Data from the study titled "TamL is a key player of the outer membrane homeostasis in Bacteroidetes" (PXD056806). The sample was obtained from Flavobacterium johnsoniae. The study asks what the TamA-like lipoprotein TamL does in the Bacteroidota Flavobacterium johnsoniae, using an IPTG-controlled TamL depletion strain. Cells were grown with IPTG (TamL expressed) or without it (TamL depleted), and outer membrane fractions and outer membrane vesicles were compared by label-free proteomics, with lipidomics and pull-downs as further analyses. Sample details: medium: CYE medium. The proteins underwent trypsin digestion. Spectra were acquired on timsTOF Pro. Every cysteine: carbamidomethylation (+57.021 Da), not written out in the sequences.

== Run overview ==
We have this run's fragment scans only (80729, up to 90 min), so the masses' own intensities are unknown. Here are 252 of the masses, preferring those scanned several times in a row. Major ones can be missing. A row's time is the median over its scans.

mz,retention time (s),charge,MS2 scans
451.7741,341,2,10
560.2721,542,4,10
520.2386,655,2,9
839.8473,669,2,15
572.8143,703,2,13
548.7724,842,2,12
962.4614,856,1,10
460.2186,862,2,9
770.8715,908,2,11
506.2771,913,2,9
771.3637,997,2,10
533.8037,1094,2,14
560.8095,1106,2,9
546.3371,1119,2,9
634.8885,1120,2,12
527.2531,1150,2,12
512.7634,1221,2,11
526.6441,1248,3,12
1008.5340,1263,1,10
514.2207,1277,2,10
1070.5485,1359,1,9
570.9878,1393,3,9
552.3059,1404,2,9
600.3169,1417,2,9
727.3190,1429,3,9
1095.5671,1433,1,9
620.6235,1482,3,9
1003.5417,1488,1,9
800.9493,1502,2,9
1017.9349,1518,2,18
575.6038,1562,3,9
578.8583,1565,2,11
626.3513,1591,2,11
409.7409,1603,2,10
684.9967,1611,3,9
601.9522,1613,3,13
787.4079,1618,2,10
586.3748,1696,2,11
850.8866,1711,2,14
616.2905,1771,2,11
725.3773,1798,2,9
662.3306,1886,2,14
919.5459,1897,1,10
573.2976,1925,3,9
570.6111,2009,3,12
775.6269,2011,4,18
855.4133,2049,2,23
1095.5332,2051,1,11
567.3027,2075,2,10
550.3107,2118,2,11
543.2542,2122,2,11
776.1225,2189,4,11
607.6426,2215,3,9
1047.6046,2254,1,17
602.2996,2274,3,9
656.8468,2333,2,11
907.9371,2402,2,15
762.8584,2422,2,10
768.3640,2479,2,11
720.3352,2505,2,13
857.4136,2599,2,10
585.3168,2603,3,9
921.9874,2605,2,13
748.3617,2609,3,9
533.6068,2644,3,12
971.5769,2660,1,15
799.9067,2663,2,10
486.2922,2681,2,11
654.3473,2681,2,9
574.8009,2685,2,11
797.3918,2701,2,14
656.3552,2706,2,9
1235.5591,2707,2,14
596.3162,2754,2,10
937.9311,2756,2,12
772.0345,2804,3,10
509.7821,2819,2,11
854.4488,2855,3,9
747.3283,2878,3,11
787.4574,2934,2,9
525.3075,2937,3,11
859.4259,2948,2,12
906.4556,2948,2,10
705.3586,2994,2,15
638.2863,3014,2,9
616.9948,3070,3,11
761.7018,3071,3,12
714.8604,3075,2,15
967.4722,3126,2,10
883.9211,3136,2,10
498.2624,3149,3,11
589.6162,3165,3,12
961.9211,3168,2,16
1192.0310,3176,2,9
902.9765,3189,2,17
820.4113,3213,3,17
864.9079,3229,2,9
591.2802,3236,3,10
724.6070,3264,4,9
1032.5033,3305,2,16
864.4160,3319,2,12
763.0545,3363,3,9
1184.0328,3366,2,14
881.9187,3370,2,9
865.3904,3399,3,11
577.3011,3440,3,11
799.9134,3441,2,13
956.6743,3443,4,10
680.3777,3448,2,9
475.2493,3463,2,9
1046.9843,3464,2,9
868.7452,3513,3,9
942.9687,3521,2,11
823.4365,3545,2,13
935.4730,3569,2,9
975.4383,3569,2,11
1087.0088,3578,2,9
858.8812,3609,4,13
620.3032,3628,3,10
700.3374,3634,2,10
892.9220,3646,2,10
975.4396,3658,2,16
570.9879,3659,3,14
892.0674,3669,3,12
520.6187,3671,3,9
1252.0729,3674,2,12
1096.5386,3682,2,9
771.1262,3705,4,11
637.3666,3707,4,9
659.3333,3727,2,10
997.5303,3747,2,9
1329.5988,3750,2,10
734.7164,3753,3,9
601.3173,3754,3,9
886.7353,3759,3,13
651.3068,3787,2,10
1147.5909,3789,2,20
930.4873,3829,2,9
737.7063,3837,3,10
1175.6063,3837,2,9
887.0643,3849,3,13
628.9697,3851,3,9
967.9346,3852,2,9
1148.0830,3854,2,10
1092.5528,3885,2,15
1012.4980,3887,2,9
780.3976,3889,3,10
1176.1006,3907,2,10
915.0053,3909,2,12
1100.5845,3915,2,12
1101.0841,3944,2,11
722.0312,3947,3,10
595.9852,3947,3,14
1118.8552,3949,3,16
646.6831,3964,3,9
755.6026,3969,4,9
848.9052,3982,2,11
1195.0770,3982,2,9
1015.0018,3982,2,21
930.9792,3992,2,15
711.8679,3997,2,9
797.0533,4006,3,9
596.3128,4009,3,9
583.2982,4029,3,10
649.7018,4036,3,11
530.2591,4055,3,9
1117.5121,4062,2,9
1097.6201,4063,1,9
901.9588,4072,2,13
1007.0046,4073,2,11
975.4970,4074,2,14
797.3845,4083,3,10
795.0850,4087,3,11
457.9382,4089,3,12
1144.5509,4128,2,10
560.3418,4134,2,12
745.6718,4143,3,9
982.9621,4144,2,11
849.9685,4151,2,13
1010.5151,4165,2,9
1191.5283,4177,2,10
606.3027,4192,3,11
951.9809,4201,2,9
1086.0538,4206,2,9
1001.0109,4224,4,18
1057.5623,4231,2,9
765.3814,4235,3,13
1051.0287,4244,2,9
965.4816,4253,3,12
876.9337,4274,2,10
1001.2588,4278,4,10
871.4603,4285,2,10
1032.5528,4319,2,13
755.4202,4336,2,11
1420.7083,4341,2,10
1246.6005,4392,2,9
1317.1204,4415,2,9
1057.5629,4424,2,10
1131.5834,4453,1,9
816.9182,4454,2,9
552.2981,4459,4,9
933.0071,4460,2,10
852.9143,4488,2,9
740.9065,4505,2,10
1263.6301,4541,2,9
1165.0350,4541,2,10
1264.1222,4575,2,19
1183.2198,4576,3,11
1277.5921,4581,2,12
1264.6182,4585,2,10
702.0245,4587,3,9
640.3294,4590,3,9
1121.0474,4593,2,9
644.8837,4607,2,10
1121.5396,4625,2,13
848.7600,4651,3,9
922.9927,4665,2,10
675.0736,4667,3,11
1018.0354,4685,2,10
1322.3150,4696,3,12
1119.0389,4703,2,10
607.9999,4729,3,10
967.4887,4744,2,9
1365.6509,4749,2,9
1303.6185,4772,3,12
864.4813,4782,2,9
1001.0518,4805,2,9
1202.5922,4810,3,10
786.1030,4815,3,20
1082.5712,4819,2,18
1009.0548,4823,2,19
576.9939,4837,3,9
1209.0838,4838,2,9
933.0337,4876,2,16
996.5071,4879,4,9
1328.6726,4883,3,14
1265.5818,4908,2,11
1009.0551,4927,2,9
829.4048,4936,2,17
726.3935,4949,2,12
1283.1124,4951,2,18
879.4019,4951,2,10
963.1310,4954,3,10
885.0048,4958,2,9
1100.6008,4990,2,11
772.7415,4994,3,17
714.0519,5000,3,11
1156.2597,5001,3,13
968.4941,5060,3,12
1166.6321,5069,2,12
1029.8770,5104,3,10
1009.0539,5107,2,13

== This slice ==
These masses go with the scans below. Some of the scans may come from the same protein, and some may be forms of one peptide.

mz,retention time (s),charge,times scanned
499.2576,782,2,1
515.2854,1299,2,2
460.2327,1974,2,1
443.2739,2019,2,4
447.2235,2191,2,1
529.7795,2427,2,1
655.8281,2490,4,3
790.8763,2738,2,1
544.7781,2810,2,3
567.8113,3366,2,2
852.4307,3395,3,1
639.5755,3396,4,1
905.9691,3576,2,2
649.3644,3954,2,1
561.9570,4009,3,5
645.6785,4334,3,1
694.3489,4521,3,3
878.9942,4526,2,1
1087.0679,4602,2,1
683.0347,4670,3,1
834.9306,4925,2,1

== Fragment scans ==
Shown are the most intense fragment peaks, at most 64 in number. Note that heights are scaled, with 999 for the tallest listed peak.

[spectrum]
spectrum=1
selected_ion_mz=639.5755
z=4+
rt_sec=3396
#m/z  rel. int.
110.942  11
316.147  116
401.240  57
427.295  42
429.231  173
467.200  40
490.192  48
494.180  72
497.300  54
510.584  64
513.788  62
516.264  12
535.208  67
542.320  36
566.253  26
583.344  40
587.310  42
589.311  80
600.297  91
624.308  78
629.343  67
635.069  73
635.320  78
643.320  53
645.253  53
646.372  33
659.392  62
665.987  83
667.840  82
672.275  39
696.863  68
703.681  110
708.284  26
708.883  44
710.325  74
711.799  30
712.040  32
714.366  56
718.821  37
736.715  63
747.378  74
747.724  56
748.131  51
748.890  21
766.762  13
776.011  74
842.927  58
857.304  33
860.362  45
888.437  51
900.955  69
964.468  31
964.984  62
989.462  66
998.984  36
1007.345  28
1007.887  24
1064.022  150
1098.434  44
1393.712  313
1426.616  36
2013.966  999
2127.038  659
Putative peptide: SDIILSGADYQHTETLLEKEHR
P(correct): 90%
Annotated peaks: 316.147 [b3], 401.240 [a4], 429.231 [b4], 542.320 [b5], 600.297 [y14^3], 629.343 [b6], 635.069 [precursor-H2O^4], 635.320 [precursor-NH3^4], 696.863 [y11^2], 747.378 [y19^3], 998.984 [y17-NH3^2], 1064.022 [y18^2], 2013.966 [y17], 2127.038 [y18]

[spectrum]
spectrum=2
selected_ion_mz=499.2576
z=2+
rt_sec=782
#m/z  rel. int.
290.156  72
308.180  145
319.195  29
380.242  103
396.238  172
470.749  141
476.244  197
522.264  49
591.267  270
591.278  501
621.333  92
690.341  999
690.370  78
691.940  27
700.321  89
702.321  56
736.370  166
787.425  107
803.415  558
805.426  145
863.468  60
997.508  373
Putative peptide: GHIVDVDSR
P(correct): 99%
Annotated peaks: 290.156 [b3-H2O], 470.749 [y8^2], 476.244 [y4], 522.264 [b5], 591.278 [y5], 621.333 [b6], 690.341 [y6], 736.370 [b7], 803.415 [y7], 997.508 [precursor]

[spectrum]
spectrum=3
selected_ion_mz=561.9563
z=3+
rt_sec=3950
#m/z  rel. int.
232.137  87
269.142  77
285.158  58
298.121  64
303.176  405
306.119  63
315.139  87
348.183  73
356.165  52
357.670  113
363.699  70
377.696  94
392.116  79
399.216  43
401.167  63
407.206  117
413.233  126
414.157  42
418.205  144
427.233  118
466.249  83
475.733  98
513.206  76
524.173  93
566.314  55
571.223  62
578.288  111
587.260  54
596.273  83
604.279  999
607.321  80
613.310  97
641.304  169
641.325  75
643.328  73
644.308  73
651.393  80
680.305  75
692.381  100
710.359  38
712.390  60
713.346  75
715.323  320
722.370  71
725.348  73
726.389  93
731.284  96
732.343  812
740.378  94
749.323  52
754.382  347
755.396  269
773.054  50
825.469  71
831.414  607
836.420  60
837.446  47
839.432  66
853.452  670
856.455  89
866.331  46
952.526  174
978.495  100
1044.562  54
Putative peptide: LQDHFLVVQWDQR
P(correct): 99%
Annotated peaks: 303.176 [y2], 357.670 [y5-H2O^2], 377.696 [b6^2], 407.206 [y6-H2O^2], 418.205 [y3], 427.233 [b7^2], 587.260 [y4-NH3], 604.279 [y4], 613.310 [a5], 641.304 [b5], 713.346 [y11-NH3^2], 715.323 [y5-NH3], 726.389 [a6], 732.343 [y5], 754.382 [b6], 831.414 [y6], 836.420 [b7-NH3], 853.452 [b7], 952.526 [b8]

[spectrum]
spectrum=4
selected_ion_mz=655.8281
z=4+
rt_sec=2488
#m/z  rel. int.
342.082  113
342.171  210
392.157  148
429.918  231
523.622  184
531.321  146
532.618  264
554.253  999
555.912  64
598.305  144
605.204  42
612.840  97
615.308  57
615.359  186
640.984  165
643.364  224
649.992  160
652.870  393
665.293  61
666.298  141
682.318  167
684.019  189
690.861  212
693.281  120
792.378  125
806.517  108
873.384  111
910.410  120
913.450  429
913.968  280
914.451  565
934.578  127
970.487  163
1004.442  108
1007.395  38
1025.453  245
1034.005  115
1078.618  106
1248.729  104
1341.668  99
Putative peptide: IEKPKPIQPQSGYEDDIQPDVHS
P(correct): 90%
Annotated peaks: 342.171 [y3], 532.618 [b14^3], 554.253 [y5], 615.359 [b11-NH3^2], 643.364 [b12-H2O^2], 665.293 [y6-NH3], 682.318 [y6], 806.517 [b7], 910.410 [y8], 913.450 [b16^2], 934.578 [b8], 1004.442 [y18-NH3^2], 1025.453 [y9], 1034.005 [b18^2]

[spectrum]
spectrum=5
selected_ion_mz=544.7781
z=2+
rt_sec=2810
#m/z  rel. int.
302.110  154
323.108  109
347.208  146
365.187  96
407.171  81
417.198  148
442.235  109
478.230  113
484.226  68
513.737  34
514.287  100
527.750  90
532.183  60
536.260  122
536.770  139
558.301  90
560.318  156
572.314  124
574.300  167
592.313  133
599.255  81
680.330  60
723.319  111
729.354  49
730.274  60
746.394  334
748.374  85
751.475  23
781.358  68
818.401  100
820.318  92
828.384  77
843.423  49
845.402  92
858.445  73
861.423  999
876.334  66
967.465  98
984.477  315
Putative peptide: NIDWNVTAR
P(correct): 99%
Annotated peaks: 347.208 [y3], 365.187 [y6-NH3^2], 536.260 [precursor-NH3^2], 560.318 [y5], 729.354 [y6-NH3], 746.394 [y6], 843.423 [y7-H2O], 861.423 [y7]

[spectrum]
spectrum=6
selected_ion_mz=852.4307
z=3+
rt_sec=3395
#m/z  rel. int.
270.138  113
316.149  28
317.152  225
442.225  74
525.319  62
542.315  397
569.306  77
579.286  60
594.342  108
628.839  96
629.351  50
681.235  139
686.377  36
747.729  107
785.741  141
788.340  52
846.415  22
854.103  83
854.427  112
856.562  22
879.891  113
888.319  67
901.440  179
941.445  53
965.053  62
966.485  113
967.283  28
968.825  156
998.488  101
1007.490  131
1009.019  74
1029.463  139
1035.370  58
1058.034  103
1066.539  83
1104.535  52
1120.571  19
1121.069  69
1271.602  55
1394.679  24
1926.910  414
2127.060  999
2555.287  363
The same neutral mass as scan 1, in a different charge state and at about the same time. Recurring here: scan 1's b3, b5, b6 and y18.
Putative peptide: SDIILSGADYQHTETLLEKEHR
P(correct): 90%
Annotated peaks: 316.149 [b3], 542.315 [b5], 569.306 [y4], 629.351 [b6], 686.377 [b7], 846.415 [precursor-H2O^3], 854.427 [b9-H2O], 998.488 [y17-H2O^2], 1007.490 [y17^2], 1058.034 [b19^2], 1120.571 [y19^2], 1926.910 [y16], 2127.060 [y18], 2555.287 [precursor]

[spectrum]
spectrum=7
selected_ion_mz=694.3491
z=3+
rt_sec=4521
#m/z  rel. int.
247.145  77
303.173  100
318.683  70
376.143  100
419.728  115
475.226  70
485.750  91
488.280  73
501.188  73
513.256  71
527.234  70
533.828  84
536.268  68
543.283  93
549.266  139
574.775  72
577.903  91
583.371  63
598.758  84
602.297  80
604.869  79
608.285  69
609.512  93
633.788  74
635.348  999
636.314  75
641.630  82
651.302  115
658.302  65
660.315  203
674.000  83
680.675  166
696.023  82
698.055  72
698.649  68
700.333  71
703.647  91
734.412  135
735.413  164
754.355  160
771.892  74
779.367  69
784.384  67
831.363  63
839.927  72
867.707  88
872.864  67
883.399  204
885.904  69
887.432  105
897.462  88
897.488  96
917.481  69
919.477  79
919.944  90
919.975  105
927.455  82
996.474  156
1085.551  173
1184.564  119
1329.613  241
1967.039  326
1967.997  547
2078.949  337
Putative peptide: LEYPHDQITSYVFDVVR
P(correct): 99%
Annotated peaks: 488.280 [y4], 543.283 [y9^2], 549.266 [b9^2], 635.348 [y5], 734.412 [y6], 883.399 [b7], 897.488 [y7], 919.944 [y15^2], 996.474 [b8], 1085.551 [y9], 1184.564 [b10], 1329.613 [b11-H2O]

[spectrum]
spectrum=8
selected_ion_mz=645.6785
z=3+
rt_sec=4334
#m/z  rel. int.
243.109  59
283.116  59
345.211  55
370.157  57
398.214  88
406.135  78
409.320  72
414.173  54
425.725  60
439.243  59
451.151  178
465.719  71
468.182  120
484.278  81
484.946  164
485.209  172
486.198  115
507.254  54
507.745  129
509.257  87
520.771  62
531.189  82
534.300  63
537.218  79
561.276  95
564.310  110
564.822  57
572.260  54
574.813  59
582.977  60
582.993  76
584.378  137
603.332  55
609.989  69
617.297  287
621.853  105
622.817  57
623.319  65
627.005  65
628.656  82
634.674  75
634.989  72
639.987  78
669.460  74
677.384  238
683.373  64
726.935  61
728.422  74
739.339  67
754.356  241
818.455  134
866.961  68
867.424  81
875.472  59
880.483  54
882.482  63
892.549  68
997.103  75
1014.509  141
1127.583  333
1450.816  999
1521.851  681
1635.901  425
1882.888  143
Putative peptide: GNQNAPLILFLHGGPGSSR
P(correct): 99%
Annotated peaks: 243.109 [int(NQ)], 414.173 [b4], 468.182 [b5-NH3], 485.209 [b5], 584.378 [int(PLILF)], 617.297 [y7], 677.384 [y13^2], 754.356 [y8], 818.455 [y16^2], 882.482 [y17^2], 1014.509 [y10], 1127.583 [y11], 1450.816 [y14], 1521.851 [y15], 1635.901 [y16]

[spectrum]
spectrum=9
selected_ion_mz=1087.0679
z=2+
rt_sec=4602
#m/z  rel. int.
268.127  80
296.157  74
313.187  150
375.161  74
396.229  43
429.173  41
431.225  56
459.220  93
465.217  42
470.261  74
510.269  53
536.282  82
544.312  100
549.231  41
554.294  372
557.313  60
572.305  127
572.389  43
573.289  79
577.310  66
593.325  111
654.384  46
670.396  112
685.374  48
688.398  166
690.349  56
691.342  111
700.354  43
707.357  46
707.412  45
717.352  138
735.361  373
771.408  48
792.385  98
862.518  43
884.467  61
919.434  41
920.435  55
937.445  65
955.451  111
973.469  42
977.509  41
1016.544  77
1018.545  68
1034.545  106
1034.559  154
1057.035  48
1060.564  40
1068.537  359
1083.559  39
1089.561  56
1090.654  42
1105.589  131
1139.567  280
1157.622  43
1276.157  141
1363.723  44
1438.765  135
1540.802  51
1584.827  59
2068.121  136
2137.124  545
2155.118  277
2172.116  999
Putative peptide: no reliable match

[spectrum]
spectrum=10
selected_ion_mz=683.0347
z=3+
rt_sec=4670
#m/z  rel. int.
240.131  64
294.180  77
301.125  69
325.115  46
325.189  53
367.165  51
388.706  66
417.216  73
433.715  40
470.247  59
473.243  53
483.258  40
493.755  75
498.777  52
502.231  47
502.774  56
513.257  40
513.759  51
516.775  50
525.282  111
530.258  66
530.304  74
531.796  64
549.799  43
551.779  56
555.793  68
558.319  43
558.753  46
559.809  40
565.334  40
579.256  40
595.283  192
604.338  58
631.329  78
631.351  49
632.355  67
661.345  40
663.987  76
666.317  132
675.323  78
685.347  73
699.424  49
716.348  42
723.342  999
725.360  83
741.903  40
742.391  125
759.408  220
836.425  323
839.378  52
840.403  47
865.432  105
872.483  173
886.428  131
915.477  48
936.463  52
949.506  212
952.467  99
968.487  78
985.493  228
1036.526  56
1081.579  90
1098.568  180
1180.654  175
Putative peptide: TAVSNGVEQVIILGAGFDTR
P(correct): 90%
Annotated peaks: 473.243 [b5], 530.258 [b6], 531.796 [y10^2], 595.283 [y5], 666.317 [y6], 723.342 [y7], 759.408 [y14^2], 836.425 [y8], 886.428 [b9], 949.506 [y9], 968.487 [b10-NH3], 985.493 [b10], 1098.568 [b11]

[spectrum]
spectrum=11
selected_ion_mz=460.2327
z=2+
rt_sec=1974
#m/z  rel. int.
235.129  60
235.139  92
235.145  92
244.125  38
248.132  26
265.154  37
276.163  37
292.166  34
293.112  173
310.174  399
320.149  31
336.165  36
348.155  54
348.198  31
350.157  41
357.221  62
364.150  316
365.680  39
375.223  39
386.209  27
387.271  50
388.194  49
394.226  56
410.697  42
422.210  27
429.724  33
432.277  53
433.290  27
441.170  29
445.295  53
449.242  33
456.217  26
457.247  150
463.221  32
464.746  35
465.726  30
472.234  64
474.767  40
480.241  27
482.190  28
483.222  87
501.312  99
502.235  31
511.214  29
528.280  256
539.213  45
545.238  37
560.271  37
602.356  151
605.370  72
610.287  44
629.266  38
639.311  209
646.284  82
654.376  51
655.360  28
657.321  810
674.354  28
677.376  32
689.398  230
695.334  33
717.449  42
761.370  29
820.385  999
Putative peptide: VYEAFYK
P(correct): 99%
Annotated peaks: 235.145 [a2], 292.166 [y2-H2O], 293.112 [int(YE)], 310.174 [y2], 348.155 [int(EAF)], 364.150 [int(YEA)], 410.697 [y6^2], 457.247 [y3], 463.221 [b4], 511.214 [int(YEAF)], 528.280 [y4], 610.287 [b5], 639.311 [y5-H2O], 657.321 [y5], 820.385 [y6]

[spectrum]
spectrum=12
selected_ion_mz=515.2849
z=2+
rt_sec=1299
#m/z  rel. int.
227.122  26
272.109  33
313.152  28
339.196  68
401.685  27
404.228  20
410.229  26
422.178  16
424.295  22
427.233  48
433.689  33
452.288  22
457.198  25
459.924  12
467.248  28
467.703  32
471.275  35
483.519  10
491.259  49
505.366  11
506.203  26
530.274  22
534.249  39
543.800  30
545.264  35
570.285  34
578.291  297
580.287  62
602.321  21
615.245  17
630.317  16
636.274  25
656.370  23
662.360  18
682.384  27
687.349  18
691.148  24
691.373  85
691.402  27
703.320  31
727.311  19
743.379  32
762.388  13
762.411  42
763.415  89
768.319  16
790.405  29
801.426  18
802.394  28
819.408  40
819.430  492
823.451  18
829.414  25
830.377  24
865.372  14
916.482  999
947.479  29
Putative peptide: IPGALSSGTAR
P(correct): 99%
Annotated peaks: 404.228 [y4], 424.295 [a5], 452.288 [b5], 491.259 [y5], 578.291 [y6], 691.373 [y7], 762.411 [y8], 801.426 [y9-H2O], 819.430 [y9], 916.482 [y10]

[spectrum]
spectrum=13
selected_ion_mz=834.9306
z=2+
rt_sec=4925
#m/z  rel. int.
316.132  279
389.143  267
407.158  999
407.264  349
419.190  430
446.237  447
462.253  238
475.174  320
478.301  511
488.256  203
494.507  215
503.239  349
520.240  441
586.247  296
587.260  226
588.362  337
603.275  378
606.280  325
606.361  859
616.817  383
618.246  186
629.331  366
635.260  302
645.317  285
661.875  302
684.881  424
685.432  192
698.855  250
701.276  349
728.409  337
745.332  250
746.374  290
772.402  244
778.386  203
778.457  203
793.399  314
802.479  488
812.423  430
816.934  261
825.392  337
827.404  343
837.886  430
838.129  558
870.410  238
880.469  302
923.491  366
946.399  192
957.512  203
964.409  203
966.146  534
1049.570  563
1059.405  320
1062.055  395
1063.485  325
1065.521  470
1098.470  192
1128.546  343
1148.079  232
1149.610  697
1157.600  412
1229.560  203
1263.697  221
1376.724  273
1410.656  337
Putative peptide: EYNITDDLVQAFLK
P(correct): 99%
Annotated peaks: 389.143 [b3-H2O], 407.158 [b3], 407.264 [y3], 446.237 [int(VQAF)], 478.301 [y4], 520.240 [b4], 603.275 [b5-H2O], 606.361 [y5], 946.399 [b8-H2O], 964.409 [b8], 1063.485 [b9], 1149.610 [y10], 1376.724 [y12]

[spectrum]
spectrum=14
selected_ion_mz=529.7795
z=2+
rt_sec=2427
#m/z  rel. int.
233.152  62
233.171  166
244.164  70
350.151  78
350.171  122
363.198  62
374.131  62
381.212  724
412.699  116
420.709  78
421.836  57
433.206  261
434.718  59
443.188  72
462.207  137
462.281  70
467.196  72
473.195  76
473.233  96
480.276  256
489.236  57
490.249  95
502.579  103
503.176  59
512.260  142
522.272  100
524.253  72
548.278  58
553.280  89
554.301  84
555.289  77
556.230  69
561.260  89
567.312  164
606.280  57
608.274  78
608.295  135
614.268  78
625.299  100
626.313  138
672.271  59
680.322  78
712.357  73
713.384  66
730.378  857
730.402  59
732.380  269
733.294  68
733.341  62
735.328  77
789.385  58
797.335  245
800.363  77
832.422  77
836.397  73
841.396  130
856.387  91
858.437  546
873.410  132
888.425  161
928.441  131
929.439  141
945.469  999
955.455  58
Putative peptide: LSQYSVFSK
P(correct): 99%
Annotated peaks: 350.171 [int(YSV)], 363.198 [y3-H2O], 381.212 [y3], 420.709 [y7-H2O^2], 473.233 [y8^2], 480.276 [y4], 561.260 [b5-H2O], 567.312 [y5], 712.357 [y6-H2O], 730.378 [y6], 841.396 [y7-NH3], 858.437 [y7], 928.441 [y8-NH3], 929.439 [y8-NH3 13C], 945.469 [y8]

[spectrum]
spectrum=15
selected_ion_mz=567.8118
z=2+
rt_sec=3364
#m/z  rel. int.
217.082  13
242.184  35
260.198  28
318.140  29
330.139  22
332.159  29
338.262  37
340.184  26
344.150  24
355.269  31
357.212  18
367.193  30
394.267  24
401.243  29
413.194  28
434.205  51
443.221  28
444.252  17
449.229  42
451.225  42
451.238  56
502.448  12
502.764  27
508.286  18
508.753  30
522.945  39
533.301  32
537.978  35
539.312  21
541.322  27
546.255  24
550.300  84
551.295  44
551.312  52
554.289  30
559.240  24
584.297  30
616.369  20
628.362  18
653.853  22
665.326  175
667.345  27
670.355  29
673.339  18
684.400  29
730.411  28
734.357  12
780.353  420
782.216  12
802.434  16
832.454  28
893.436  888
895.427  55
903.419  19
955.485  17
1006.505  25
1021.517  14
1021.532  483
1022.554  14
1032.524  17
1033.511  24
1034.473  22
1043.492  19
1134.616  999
Putative peptide: LKLDDVFER
P(correct): 99%
Annotated peaks: 242.184 [b2], 355.269 [b3], 357.212 [int(KLD)], 434.205 [y3-NH3], 451.225 [y3], 502.764 [y8-NH3^2], 550.300 [y4], 665.326 [y5], 684.400 [b6], 780.353 [y6], 893.436 [y7], 1021.532 [y8], 1134.616 [precursor]

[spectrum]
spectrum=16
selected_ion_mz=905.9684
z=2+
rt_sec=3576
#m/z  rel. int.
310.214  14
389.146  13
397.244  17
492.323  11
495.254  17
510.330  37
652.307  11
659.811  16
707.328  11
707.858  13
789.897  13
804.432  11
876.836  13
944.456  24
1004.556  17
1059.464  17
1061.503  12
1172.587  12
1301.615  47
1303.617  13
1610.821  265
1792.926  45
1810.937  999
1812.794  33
Putative peptide: SIPVIEIDHPNTSNFK
P(correct): 90%
Annotated peaks: 310.214 [int(IPV)], 397.244 [b4], 492.323 [b5-H2O], 495.254 [y4], 510.330 [b5], 707.858 [y12^2], 944.456 [y8], 1004.556 [b9], 1172.587 [y10], 1301.615 [y11], 1610.821 [y14], 1810.937 [precursor]

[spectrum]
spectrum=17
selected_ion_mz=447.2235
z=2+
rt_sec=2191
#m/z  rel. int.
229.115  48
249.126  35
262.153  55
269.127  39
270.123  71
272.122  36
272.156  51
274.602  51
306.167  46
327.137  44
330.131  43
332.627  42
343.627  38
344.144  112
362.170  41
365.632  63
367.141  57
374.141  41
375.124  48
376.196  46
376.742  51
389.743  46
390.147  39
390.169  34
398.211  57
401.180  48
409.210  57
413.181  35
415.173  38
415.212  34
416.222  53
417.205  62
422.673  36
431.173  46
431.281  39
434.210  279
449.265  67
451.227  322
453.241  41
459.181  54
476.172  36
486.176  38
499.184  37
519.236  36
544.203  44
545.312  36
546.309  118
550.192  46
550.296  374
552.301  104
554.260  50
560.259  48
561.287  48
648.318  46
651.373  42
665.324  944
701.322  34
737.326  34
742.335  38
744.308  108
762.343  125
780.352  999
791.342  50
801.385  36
Relative to scan 15, the neutral mass is about 241.18 Da lighter. Shared peaks include that scan's y3, y4, y5 and y6.
Putative peptide: LDDVFER
P(correct): 98%
Annotated peaks: 229.115 [b2], 330.131 [int(DDV)], 344.144 [b3], 362.170 [int(DVF)], 451.227 [y3], 550.296 [y4], 665.324 [y5], 762.343 [y6-H2O], 780.352 [y6]

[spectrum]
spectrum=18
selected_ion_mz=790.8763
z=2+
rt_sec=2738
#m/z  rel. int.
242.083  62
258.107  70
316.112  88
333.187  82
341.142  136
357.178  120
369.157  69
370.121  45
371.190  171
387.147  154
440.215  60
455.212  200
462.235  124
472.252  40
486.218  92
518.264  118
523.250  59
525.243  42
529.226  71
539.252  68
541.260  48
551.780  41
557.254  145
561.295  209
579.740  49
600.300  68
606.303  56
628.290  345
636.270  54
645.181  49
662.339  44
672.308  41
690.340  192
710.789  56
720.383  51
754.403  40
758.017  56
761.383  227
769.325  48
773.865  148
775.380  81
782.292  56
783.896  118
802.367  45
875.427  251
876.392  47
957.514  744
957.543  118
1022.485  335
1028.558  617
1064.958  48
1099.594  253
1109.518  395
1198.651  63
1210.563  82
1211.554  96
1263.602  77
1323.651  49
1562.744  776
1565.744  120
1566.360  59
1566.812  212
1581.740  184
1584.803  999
Putative peptide: QEITSFNAEVEGTR
P(correct): 99%
Annotated peaks: 258.107 [b2], 333.187 [y3], 371.190 [b3], 455.212 [b4-NH3], 462.235 [y4], 541.260 [b5-H2O], 561.295 [y5], 662.339 [y12^2], 690.340 [y6], 761.383 [y7], 802.367 [b7-H2O], 875.427 [y8], 1022.485 [y9], 1109.518 [y10], 1210.563 [y11], 1323.651 [y12]

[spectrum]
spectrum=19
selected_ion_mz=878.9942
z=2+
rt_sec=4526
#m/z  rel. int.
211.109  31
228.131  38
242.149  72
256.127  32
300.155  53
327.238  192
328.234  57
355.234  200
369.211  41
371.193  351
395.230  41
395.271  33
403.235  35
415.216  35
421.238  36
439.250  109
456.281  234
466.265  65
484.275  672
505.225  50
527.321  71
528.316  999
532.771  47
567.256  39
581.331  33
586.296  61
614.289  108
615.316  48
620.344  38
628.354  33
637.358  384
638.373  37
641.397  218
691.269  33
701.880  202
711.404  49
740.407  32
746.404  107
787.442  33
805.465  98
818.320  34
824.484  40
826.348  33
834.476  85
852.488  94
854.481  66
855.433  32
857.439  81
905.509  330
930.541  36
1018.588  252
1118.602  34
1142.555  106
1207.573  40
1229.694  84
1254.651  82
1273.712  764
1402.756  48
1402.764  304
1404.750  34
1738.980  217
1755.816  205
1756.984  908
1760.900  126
Putative peptide: ALGLEPGTITYIPNLGK
P(correct): 99%
Annotated peaks: 242.149 [b3], 256.127 [int(PGT)], 300.155 [int(GLE)], 327.238 [a4], 355.234 [b4], 369.211 [int(PGTI)], 456.281 [a5], 466.265 [b5-H2O], 484.275 [b5], 528.316 [y5], 581.331 [b6], 620.344 [b7-H2O], 628.354 [y12-H2O^2], 637.358 [y12^2], 641.397 [y6], 701.880 [y13^2], 787.442 [y7-NH3], 824.484 [a9], 834.476 [b9-H2O], 852.488 [b9], 905.509 [y8], 1018.588 [y9], 1273.712 [y12], 1402.756 [y13], 1756.984 [precursor]

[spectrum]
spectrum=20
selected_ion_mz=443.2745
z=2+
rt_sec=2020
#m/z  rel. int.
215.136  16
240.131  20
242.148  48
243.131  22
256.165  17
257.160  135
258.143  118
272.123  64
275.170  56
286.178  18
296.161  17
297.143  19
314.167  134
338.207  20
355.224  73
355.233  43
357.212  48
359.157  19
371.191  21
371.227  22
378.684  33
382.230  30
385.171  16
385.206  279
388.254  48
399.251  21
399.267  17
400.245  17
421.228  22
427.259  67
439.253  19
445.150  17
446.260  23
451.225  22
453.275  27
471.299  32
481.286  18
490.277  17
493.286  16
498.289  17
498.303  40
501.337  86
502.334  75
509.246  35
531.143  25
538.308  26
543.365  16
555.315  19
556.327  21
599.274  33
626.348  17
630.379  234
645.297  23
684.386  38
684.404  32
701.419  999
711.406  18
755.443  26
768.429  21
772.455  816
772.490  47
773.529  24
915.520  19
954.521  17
Putative peptide: LAAELIQK
P(correct): 99%
Annotated peaks: 242.148 [int(IQ)], 243.131 [int(EL)], 256.165 [b3], 257.160 [y2-H2O], 258.143 [y2-NH3], 272.123 [int(AAE)], 275.170 [y2], 296.161 [int(AEL-H2O)], 314.167 [int(AEL)], 355.233 [int(LIQ)], 357.212 [a4], 371.227 [y3-NH3], 385.206 [b4], 388.254 [y3], 498.289 [b5], 501.337 [y4], 630.379 [y5], 684.386 [y6-NH3], 701.419 [y6], 772.455 [y7]

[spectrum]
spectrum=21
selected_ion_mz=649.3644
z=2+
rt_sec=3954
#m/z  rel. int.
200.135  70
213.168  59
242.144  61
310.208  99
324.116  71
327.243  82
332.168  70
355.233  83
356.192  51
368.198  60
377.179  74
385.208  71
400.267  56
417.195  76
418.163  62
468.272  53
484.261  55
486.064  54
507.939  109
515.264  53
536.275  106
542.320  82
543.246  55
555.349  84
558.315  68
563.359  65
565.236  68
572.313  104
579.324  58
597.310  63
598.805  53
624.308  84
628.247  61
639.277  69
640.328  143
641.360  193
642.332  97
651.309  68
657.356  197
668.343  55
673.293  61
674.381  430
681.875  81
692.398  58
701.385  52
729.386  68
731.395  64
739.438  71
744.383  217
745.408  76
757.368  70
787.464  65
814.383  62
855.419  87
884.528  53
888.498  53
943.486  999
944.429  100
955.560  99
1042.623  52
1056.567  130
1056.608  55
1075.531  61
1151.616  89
Putative peptide: AGLLAQSFVTYK
P(correct): 90%
Annotated peaks: 355.233 [b4], 640.328 [y5-NH3], 641.360 [b7], 657.356 [y5], 744.383 [y6], 855.419 [y7-NH3], 943.486 [y8], 1056.567 [y9], 1151.616 [b11]

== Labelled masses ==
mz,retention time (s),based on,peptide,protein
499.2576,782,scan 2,GHIVDVDSR,Putative redox protein (A0A1M5GJK2)
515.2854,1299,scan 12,IPGALSSGTAR,S-adenosyl-L-methionine-dependent methyltransferase (A5FIW1)
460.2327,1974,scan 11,VYEAFYK,"Regulator of protease activity HflC, stomatin/prohibitin superfamily (A0A1M5RKL2)"
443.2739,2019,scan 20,LAAELIQK,Phytoene dehydrogenase-related protein (A5FNX2)
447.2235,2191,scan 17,LDDVFER,"Regulator of protease activity HflC, stomatin/prohibitin superfamily (A0A1M5RKL2)"
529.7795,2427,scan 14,LSQYSVFSK,S-adenosyl-L-methionine-dependent methyltransferase (A5FIW1)
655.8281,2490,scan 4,IEKPKPIQPQSGYEDDIQPDVHS,"Regulator of protease activity HflC, stomatin/prohibitin superfamily (A0A1M5RKL2)"
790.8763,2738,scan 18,QEITSFNAEVEGTR,Putative redox protein (A0A1M5GJK2)
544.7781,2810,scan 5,NIDWNVTAR,VWFA domain-containing protein (A0A1M5S2Z8)
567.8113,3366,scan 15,LKLDDVFER,"Regulator of protease activity HflC, stomatin/prohibitin superfamily (A0A1M5RKL2)"
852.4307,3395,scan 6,SDIILSGADYQHTETLLEKEHR,Phytoene dehydrogenase-related protein (A5FNX2)
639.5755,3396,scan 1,SDIILSGADYQHTETLLEKEHR,Phytoene dehydrogenase-related protein (A5FNX2)
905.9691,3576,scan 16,SIPVIEIDHPNTSNFK,S-adenosyl-L-methionine-dependent methyltransferase (A5FIW1)
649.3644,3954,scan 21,AGLLAQSFVTYK,Phytoene/squalene synthetase (A0A1M5KE82)
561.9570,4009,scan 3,LQDHFLVVQWDQR,Alpha/beta hydrolase fold protein (A5FB12)
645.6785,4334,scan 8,GNQNAPLILFLHGGPGSSR,Alpha/beta hydrolase fold protein (A5FB12)
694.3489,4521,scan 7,LEYPHDQITSYVFDVVR,"Regulator of protease activity HflC, stomatin/prohibitin superfamily (A0A1M5RKL2)"
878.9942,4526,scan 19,ALGLEPGTITYIPNLGK,PASTA domain-containing protein (A0A1M5M3Z6)
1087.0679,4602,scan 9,unlabelled,-
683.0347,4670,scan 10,TAVSNGVEQVIILGAGFDTR,S-adenosyl-L-methionine-dependent methyltransferase (A5FIW1)
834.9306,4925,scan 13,EYNITDDLVQAFLK,Phytoene/squalene synthetase (A0A1M5KE82)

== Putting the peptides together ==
- Scans 1, 6 and 20: 2 peptides of Phytoene dehydrogenase-related protein (Fjoh_0057, A5FNX2). These scans cover residues 267-288 and 477-484 of its 488 residues.
- Scans 2 and 18: 2 peptides of Putative redox protein (SAMN05444388_101443, A0A1M5GJK2). These scans cover residues 21-29 and 66-79 of its 141 residues.
- Scans 3 and 8: 2 peptides of Alpha/beta hydrolase fold protein (Fjoh_4606, A5FB12). These scans cover residues 43-61 and 72-84 of its 316 residues.
- Scans 4, 7, 11, 15 and 17: 5 peptides of Regulator of protease activity HflC, stomatin/prohibitin superfamily (SAMN05444388_108186, A0A1M5RKL2). These scans cover residues 95-118, 124-132 and 305-327 of its 327 residues.
- Scans 10, 12, 14 and 16: 4 peptides of S-adenosyl-L-methionine-dependent methyltransferase (Fjoh_1821, A5FIW1). These scans cover residues 49-57, 67-77, 87-106 and 115-130 of its 291 residues.
- Scans 13 and 21: 2 peptides of Phytoene/squalene synthetase (SAMN05444388_10340, A0A1M5KE82). These scans cover residues 95-108 and 264-275 of its 279 residues.